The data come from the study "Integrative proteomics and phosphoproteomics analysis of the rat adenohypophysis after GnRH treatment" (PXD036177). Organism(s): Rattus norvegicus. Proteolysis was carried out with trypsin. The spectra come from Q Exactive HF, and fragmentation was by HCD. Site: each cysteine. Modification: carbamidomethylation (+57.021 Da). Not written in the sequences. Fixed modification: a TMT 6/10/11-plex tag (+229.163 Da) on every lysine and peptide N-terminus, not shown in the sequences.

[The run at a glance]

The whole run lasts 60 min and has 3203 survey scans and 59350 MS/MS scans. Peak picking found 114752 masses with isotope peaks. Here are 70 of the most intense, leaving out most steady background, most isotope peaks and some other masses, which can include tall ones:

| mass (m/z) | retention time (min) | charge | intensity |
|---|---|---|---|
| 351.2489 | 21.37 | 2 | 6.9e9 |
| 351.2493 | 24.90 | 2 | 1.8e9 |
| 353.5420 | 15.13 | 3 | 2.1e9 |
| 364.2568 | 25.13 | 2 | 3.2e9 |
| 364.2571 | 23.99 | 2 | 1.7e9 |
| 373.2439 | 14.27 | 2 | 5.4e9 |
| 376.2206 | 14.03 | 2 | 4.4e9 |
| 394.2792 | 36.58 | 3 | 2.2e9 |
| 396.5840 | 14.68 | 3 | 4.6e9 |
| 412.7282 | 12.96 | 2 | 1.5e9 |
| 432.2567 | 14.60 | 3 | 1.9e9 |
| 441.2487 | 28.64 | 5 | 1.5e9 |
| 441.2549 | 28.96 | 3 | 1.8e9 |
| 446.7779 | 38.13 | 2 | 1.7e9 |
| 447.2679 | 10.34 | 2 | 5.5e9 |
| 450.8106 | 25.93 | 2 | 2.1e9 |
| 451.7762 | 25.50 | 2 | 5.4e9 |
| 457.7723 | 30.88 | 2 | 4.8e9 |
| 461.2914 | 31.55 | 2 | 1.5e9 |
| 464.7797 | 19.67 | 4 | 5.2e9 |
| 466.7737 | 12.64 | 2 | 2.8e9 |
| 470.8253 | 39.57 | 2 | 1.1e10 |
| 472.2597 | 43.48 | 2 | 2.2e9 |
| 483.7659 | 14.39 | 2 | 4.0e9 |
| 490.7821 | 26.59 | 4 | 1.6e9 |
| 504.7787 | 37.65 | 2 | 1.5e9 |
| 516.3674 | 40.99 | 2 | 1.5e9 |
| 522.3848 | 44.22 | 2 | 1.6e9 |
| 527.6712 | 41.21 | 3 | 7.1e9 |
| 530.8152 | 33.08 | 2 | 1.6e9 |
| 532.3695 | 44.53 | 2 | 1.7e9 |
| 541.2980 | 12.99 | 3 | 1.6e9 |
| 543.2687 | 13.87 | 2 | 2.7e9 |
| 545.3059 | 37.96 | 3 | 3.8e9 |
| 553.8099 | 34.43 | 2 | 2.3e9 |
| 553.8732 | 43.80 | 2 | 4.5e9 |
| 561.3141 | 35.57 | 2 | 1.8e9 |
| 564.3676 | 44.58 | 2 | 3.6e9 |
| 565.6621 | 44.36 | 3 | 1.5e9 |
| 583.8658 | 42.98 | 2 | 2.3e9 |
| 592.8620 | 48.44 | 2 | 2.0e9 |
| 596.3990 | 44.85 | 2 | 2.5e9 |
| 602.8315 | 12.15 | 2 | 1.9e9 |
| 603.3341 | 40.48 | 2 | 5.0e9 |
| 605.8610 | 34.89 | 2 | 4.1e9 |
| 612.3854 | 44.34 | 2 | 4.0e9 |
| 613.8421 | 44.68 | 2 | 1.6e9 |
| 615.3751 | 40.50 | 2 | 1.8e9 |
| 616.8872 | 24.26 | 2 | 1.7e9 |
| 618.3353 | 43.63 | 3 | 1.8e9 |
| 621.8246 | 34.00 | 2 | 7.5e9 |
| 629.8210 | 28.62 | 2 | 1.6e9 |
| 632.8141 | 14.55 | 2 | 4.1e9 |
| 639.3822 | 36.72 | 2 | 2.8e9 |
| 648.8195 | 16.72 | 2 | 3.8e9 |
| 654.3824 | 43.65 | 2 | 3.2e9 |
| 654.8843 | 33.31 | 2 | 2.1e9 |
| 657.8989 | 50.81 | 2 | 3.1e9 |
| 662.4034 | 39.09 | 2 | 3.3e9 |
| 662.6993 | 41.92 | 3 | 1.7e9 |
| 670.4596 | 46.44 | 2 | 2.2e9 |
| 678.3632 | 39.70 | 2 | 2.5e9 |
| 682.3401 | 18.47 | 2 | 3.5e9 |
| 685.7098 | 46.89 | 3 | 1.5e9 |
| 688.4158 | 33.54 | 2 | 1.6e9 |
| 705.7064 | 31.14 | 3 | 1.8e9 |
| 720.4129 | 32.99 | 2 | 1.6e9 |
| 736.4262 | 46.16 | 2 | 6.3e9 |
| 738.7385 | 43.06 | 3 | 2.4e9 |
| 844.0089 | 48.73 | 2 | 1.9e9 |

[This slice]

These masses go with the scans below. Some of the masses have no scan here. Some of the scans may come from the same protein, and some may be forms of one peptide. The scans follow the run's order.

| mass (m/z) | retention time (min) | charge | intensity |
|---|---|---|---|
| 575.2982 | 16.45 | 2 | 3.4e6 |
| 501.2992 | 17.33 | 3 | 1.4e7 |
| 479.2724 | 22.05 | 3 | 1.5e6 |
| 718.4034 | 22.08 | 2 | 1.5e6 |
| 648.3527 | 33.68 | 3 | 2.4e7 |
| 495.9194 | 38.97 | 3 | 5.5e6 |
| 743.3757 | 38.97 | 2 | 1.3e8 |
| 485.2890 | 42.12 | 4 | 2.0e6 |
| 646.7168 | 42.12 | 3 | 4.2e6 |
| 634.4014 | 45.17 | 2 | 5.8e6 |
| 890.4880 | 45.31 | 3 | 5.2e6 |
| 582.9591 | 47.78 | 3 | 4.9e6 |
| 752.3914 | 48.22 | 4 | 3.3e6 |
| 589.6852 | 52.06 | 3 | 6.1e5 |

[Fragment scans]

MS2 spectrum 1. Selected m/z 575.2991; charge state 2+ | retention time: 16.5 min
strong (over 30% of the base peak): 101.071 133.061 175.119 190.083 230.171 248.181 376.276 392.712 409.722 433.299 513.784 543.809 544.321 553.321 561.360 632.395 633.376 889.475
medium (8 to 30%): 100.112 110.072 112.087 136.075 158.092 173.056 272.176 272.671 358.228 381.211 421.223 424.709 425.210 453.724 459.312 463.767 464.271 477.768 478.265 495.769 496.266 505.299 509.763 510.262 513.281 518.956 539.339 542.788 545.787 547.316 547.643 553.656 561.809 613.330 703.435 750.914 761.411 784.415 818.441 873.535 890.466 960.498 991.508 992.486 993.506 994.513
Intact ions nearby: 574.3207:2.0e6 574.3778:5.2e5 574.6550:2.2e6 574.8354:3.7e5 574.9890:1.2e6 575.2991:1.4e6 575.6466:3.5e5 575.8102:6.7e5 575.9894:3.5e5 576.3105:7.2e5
Hits:
1. QFQQGAAGN: probable, 90%
From: Signal recognition particle subunit SRP54 (Srp54, Q6AYB5)
Marked peaks: 133.061 is y(1), 190.083 is y(2), 358.228 is b(1), 505.299 is b(2), 761.411 is b(4), 818.441 is b(5), 889.475 is b(6), 960.498 is b(7), 173.056 is y(2)-NH3, 101.071 is Imm-Q, 230.171 is tag ion

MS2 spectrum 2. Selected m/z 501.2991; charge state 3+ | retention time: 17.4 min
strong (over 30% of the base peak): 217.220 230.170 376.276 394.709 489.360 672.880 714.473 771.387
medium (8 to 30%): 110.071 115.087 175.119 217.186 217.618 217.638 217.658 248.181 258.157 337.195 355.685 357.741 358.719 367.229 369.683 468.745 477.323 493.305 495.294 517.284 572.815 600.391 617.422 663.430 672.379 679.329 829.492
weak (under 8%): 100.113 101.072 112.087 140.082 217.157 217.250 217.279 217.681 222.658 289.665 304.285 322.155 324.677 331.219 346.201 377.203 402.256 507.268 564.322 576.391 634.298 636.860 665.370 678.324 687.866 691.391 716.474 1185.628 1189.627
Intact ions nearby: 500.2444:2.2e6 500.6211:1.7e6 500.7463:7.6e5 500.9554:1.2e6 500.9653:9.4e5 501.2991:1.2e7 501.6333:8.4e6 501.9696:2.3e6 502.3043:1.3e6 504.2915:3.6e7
Hits:
1. TADRDPQLK: secure, 99%
From: Mediator of RNA polymerase II transcription subunit 24 (Med24, Q4V8B3)
Marked peaks: 376.276 is y(1), 489.360 is y(2), 617.422 is y(3), 714.473 is y(4), 357.741 is y(4)++, 829.492 is y(5), 493.305 is y(6)++, 331.219 is b(1), 402.256 is b(2), 517.284 is b(3), 337.195 is b(4)++, 394.709 is b(5)++, 507.268 is b(7)++, 600.391 is y(3)-NH3, 771.387 is b(5)-NH3, 495.294 is p-H2O+++, 101.072 is Imm-Q, 112.087 is Imm-R-NH3, 230.170 is tag ion

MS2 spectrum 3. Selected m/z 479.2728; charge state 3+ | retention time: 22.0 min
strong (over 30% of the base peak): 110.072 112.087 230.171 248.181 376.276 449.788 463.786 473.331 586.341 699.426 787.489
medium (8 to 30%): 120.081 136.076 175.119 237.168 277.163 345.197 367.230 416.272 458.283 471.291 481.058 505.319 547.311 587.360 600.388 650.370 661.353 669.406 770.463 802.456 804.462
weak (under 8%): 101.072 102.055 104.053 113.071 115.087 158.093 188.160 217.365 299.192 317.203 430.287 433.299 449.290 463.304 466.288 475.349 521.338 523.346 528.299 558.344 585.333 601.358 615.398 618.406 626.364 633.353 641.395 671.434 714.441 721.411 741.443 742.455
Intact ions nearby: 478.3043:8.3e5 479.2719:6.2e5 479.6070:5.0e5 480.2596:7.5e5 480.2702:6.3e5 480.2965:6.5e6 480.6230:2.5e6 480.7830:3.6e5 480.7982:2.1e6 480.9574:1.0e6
Hits:
1. SVMNTSNPK: secure, 99%
From: Probable phospholipid-transporting ATPase IIB (Atp9b, D4ABB8)
Marked peaks: 376.276 is y(1), 473.331 is y(2), 237.168 is y(2)++, 317.203 is b(1), 416.272 is b(2), 547.311 is b(3), 661.353 is b(4), 104.053 is Imm-M, 230.171 is tag ion

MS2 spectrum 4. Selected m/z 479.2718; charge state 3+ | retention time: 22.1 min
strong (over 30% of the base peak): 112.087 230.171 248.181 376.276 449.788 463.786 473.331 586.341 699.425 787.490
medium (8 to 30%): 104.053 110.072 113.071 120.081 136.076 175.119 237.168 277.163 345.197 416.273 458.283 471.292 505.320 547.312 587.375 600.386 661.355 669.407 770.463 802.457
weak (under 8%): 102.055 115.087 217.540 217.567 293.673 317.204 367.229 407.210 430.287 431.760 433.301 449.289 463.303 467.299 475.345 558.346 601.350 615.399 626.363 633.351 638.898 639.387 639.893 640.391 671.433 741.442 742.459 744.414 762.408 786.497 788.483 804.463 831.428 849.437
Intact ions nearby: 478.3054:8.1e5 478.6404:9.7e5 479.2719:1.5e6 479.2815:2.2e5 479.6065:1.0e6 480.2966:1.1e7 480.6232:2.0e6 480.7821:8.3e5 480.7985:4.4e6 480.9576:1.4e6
Same precursor as scan 3 and at about the same time. The peaks in common include that scan's b(1), b(2), b(3), b(4), y(1), y(2) and y(2)++.
Hits:
1. SVMNTSNPK: secure, 99%
From: Probable phospholipid-transporting ATPase IIB (Atp9b, D4ABB8)
Marked peaks: 376.276 is y(1), 473.331 is y(2), 237.168 is y(2)++, 587.375 is y(3), 317.204 is b(1), 416.273 is b(2), 547.312 is b(3), 661.355 is b(4), 762.408 is b(5), 849.437 is b(6), 831.428 is b(6)-H2O, 104.053 is Imm-M, 230.171 is tag ion

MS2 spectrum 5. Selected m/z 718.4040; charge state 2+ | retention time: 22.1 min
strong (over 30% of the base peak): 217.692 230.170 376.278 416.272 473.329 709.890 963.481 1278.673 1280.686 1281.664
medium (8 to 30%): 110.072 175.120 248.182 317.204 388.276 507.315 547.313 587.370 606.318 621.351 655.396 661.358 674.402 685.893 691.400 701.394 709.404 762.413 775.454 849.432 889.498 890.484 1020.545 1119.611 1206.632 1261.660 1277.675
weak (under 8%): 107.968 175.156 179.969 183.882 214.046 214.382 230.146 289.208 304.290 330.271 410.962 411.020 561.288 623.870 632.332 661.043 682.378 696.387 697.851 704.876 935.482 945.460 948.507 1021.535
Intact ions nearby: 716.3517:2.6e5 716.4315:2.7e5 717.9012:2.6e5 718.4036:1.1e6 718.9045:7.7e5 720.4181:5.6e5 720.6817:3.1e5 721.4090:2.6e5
Same neutral mass as scan 4, in a different charge state and at about the same time. Recurring here: that scan's b(2), b(3), b(4), b(5), b(6), y(1), y(2) and y(3).
Hits:
1. SVMNTSNPK: secure, 99%
From: Probable phospholipid-transporting ATPase IIB (Atp9b, D4ABB8)
Marked peaks: 376.278 is y(1), 473.329 is y(2), 587.370 is y(3), 674.402 is y(4), 775.454 is y(5), 889.498 is y(6), 1020.545 is y(7), 1119.611 is y(8), 317.204 is b(1), 416.272 is b(2), 547.313 is b(3), 661.358 is b(4), 762.413 is b(5), 849.432 is b(6), 963.481 is b(7), 945.460 is b(7)-H2O, 289.208 is a(1), 388.276 is a(2), 935.482 is a(7), 709.404 is p-H2O++, 709.890 is p-NH3++, 230.170 is tag ion

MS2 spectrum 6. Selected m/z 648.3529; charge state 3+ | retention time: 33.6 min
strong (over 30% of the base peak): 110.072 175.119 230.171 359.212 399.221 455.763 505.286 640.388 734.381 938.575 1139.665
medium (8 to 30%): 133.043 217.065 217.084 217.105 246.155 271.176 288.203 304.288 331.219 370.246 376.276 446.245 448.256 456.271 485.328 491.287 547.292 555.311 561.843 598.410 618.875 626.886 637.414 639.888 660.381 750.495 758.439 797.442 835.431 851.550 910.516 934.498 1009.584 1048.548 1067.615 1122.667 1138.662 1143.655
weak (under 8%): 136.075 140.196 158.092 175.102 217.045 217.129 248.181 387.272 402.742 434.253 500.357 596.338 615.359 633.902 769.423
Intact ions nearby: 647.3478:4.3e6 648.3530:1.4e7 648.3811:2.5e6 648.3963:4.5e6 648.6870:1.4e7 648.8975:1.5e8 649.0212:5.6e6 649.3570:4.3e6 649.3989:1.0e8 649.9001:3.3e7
Hits:
1. AIALCHNVTPVYEAR: secure, 99%
From: Probable phospholipid-transporting ATPase IIB (Atp9b, D4ABB8)
Marked peaks: 175.119 is y(1), 246.155 is y(2), 734.381 is y(6), 835.431 is y(7), 934.498 is y(8), 1048.548 is y(9), 485.328 is b(3), 598.410 is b(4), 758.439 is b(5), 448.256 is b(6)++, 505.286 is b(7)++, 158.092 is y(1)-NH3, 596.338 is b(9)-H2O++, 110.072 is Imm-H, 133.043 is Imm-C(cam), 136.075 is Imm-Y, 230.171 is tag ion

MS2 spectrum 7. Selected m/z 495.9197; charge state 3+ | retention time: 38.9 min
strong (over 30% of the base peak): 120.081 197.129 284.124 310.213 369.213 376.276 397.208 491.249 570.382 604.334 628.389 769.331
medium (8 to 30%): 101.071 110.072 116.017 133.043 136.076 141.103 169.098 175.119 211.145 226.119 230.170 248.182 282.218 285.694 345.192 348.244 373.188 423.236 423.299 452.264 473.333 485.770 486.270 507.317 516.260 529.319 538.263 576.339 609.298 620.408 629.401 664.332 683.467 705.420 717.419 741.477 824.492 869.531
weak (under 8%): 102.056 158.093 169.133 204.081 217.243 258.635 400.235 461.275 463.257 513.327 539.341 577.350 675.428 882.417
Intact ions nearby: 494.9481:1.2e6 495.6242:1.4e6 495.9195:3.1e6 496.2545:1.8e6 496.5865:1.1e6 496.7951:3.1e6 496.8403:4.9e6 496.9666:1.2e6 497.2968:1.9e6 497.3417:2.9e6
Hits:
1. TCLICADTFR: secure, 99%
From: Signal recognition particle subunit SRP54 (Srp54, Q6AYB5)
Marked peaks: 175.119 is y(1), 423.236 is y(3), 538.263 is y(4), 609.298 is y(5), 769.331 is y(6), 882.417 is y(7), 491.249 is b(2), 604.334 is b(3), 717.419 is b(4), 158.093 is y(1)-NH3, 463.257 is a(2), 576.339 is a(3), 120.081 is Imm-F, 133.043 is Imm-C(cam), 230.170 is tag ion

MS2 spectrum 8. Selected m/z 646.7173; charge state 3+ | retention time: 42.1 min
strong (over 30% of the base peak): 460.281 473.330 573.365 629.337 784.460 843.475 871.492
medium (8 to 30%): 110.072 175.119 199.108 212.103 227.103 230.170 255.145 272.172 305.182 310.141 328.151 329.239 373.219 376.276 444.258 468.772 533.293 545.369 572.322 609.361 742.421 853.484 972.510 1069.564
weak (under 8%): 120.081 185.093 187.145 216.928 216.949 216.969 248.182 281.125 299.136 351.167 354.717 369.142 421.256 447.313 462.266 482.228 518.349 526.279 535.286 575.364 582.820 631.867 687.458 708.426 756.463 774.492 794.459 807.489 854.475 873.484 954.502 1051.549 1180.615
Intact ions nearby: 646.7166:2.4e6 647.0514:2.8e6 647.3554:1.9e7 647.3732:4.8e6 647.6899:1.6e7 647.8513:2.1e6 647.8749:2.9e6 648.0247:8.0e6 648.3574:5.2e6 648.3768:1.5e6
Hits:
1. ELHVVEEVSTLPK: secure, 99%
From: PDZ domain-containing protein 8 (Pdzd8, D3ZXY2)
Marked peaks: 376.276 is y(1), 473.330 is y(2), 687.458 is y(4), 774.492 is y(5), 609.361 is b(3), 305.182 is b(3)++, 708.426 is b(4), 354.717 is b(4)++, 807.489 is b(5), 468.772 is b(6)++, 533.293 is b(7)++, 110.072 is Imm-H, 230.170 is tag ion
Further peaks fit a co-eluting peptide: VMLPNSPETLGQATPR, charge 3, m/z 647.36; its peaks: 175.119 is y(1), 272.172 is y(2), 373.219 is y(3), 444.258 is y(4), 460.281 is b(2), 573.365 is b(3), 629.337 is y(6), 742.421 is y(7), 784.460 is b(5), 843.475 is y(8), 871.492 is b(6), 972.510 is y(9), 1069.564 is y(10)

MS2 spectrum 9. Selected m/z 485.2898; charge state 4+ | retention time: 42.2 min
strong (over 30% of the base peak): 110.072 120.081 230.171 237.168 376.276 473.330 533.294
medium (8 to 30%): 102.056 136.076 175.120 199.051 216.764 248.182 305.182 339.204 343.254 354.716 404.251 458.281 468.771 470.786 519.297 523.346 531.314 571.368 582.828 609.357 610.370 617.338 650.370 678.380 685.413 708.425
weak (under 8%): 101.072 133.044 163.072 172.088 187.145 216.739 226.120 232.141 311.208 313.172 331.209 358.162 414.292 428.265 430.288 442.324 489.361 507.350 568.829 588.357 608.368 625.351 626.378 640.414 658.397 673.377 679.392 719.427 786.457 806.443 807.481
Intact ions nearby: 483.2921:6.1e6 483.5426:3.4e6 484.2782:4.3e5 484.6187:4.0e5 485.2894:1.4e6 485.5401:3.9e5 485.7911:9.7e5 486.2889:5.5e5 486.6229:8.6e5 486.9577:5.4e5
Same neutral mass as scan 8, in a different charge state and at about the same time. The peaks in common include scan 8's b(3), b(3)++, b(4), b(4)++, b(6)++, b(7)++, y(1) and y(2).
Hits:
1. ELHVVEEVSTLPK: secure, 98%
From: PDZ domain-containing protein 8 (Pdzd8, D3ZXY2)
Marked peaks: 376.276 is y(1), 473.330 is y(2), 237.168 is y(2)++, 609.357 is b(3), 305.182 is b(3)++, 708.425 is b(4), 354.716 is b(4)++, 404.251 is b(5)++, 468.771 is b(6)++, 533.294 is b(7)++, 582.828 is b(8)++, 617.338 is b(9)-H2O++, 358.162 is VEE internal, 102.056 is Imm-E, 110.072 is Imm-H, 230.171 is tag ion

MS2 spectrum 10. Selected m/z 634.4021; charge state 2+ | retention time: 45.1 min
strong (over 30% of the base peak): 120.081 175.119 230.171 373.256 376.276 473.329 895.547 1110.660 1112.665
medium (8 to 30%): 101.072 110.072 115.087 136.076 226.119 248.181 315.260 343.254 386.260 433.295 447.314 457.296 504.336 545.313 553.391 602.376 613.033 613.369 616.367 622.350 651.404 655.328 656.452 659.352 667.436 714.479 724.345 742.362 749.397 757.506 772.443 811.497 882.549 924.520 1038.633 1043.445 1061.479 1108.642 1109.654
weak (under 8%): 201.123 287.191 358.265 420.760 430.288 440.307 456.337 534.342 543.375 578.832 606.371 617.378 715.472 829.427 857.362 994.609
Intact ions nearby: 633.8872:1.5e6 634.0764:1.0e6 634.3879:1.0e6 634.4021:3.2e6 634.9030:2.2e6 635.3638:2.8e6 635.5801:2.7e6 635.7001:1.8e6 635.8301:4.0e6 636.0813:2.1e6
Hits:
1. GVAPIIDVVR: secure, 99%
From: Large ribosomal subunit protein uL15 (Rpl27a, P18445)
Marked peaks: 175.119 is y(1), 373.256 is y(3), 811.497 is y(7), 882.549 is y(8), 287.191 is b(1), 386.260 is b(2), 457.296 is b(3), 667.436 is b(5), 895.547 is b(7), 994.609 is b(8), 358.265 is a(2), 230.171 is tag ion

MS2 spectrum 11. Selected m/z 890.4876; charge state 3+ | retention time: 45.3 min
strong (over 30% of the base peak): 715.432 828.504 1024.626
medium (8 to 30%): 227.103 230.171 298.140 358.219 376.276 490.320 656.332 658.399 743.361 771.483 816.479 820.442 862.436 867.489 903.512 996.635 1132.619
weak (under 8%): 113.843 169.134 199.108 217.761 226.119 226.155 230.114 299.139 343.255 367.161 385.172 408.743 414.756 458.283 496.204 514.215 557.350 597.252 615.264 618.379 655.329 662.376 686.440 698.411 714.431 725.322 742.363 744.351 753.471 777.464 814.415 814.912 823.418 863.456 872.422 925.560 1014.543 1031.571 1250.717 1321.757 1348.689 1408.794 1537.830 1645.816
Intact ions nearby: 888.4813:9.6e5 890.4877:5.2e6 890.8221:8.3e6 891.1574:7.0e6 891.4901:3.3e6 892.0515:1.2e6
Hits:
1. LDVTLGPVPEASETQSTPQNK: secure, 99%
From: EBNA1 binding protein 2 (Ebna1bp2, M0RDZ0)
Marked peaks: 376.276 is y(1), 490.320 is y(2), 618.379 is y(3), 715.432 is y(4), 358.219 is y(4)++, 816.479 is y(5), 408.743 is y(5)++, 903.512 is y(6), 1031.571 is y(7), 1132.619 is y(8), 1348.689 is y(10), 1645.816 is y(13), 823.418 is y(13)++, 343.255 is b(1), 458.283 is b(2), 557.350 is b(3), 658.399 is b(4), 771.483 is b(5), 828.504 is b(6), 925.560 is b(7), 1024.626 is b(8), 1250.717 is b(10), 1321.757 is b(11), 1408.794 is b(12), 1537.830 is b(13), 698.411 is y(4)-NH3, 1014.543 is y(7)-NH3, 814.415 is y(13)-H2O++, 753.471 is b(5)-H2O, 996.635 is a(8), 199.108 is TP internal, 226.119 is PQ internal, 227.103 is PE internal, 230.114 is TQ internal, 298.140 is PEA internal, 385.172 is PEAS internal, 514.215 is PEASE internal, 615.264 is PEASET internal, 230.171 is tag ion, 814.912 is y(13)-H2O++ isotope

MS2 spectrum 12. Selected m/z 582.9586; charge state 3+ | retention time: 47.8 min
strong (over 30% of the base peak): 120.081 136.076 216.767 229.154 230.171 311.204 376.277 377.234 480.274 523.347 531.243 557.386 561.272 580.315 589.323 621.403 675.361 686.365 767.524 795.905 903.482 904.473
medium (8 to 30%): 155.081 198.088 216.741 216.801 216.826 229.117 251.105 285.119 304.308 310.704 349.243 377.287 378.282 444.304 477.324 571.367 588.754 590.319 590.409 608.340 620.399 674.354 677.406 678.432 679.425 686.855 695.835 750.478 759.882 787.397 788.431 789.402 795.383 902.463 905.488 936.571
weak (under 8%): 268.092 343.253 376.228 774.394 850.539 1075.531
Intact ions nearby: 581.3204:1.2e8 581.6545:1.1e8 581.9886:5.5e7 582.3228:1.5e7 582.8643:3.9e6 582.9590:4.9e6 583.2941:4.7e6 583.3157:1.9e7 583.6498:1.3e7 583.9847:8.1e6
Hits: no confident match

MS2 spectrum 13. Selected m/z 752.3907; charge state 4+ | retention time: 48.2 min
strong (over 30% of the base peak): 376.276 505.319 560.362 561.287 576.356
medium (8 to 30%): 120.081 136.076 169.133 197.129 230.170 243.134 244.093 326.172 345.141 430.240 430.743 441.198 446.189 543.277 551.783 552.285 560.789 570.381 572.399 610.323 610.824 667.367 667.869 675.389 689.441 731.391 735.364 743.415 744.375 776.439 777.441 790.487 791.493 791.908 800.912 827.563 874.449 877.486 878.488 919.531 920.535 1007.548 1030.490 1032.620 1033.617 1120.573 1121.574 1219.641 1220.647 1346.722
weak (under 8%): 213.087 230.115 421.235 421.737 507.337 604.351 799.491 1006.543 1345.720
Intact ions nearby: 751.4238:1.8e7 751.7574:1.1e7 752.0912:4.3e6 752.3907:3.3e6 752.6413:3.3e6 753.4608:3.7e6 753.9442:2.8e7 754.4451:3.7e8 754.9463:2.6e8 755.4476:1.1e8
Hits:
1. HREDIEDYISLFPVEDMQPSK: probable, 90%
From: Mediator of RNA polymerase II transcription subunit 24 (Med24, Q4V8B3)
Marked peaks: 376.276 is y(1), 560.362 is y(3), 1120.573 is y(17)++, 744.375 is b(10)++, 800.912 is b(11)++, 874.449 is b(12)++, 505.319 is b(2)-H2O, 735.364 is b(10)-H2O++, 791.908 is b(11)-H2O++, 326.172 is PVE internal, 441.198 is PVED internal, 120.081 is Imm-F, 136.076 is Imm-Y, 230.170 is tag ion
Further peaks fit a co-eluting peptide: VSSTATTQDVIETLAEK, charge 3, m/z 751.09; its peaks: 576.356 is y(3), 604.351 is b(4), 675.389 is b(5), 689.441 is y(4), 776.439 is b(6), 790.487 is y(5), 877.486 is b(7), 919.531 is y(6), 1032.620 is y(7), 1219.641 is b(10)

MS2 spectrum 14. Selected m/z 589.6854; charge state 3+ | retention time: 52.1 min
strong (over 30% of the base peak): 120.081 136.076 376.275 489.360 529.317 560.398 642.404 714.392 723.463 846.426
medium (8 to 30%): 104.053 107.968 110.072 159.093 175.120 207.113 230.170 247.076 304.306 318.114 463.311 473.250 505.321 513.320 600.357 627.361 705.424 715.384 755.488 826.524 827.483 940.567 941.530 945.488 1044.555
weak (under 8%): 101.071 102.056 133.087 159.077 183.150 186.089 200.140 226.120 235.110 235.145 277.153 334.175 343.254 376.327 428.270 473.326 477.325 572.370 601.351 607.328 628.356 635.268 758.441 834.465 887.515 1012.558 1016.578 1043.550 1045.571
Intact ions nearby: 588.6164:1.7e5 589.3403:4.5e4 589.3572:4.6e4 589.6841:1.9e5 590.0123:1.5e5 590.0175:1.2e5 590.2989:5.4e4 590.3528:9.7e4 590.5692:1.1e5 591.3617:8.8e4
Hits:
1. LGEILANLSNPQLR: secure, 99%
From: Mediator of RNA polymerase II transcription subunit 24 (Med24, Q4V8B3)
Marked peaks: 175.120 is y(1), 513.320 is y(4), 627.361 is y(5), 714.392 is y(6), 827.483 is y(7), 941.530 is y(8), 1012.558 is y(9), 343.254 is b(1), 529.317 is b(3), 642.404 is b(4), 755.488 is b(5), 826.524 is b(6), 940.567 is b(7), 101.071 is Imm-Q, 102.056 is Imm-E, 230.170 is tag ion

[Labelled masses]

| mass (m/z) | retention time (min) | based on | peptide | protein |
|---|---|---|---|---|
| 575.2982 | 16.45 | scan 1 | QFQQGAAGN | Srp54 |
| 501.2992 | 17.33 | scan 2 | TADRDPQLK | Med24 |
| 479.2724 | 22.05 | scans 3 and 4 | SVMNTSNPK | Atp9b |
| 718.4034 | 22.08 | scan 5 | SVMNTSNPK | Atp9b |
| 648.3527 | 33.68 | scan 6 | AIALCHNVTPVYEAR | Atp9b |
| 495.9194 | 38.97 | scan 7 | TCLICADTFR | Srp54 |
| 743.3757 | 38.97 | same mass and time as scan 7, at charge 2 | TCLICADTFR | Srp54 |
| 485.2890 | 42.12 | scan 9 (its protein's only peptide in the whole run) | ELHVVEEVSTLPK | Pdzd8 (rests on one peptide) |
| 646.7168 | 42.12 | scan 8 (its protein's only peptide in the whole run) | ELHVVEEVSTLPK | Pdzd8 (rests on one peptide) |
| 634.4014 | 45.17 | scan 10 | GVAPIIDVVR | Rpl27a |
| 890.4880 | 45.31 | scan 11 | LDVTLGPVPEASETQSTPQNK | Ebna1bp2 |
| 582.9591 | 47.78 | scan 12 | not assigned | - |
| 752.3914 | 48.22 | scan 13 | HREDIEDYISLFPVEDMQPSK | Med24 |
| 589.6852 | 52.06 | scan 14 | LGEILANLSNPQLR | Med24 |

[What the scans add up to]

- Scans 1 and 7: 2 peptides of Signal recognition particle subunit SRP54 (Srp54, Q6AYB5). These scans cover residues 132-141 and 486-494 of its 504 residues.
- Scans 2, 13 and 14: 3 peptides of Mediator of RNA polymerase II transcription subunit 24 (Med24, Q4V8B3). These scans cover residues 199-212, 386-394 and 834-854 of its 987 residues.
- Scans 3, 4, 5 and 6: 2 peptides of Probable phospholipid-transporting ATPase IIB (Atp9b, D4ABB8). These scans cover residues 359-367 and 547-561 of its 1147 residues.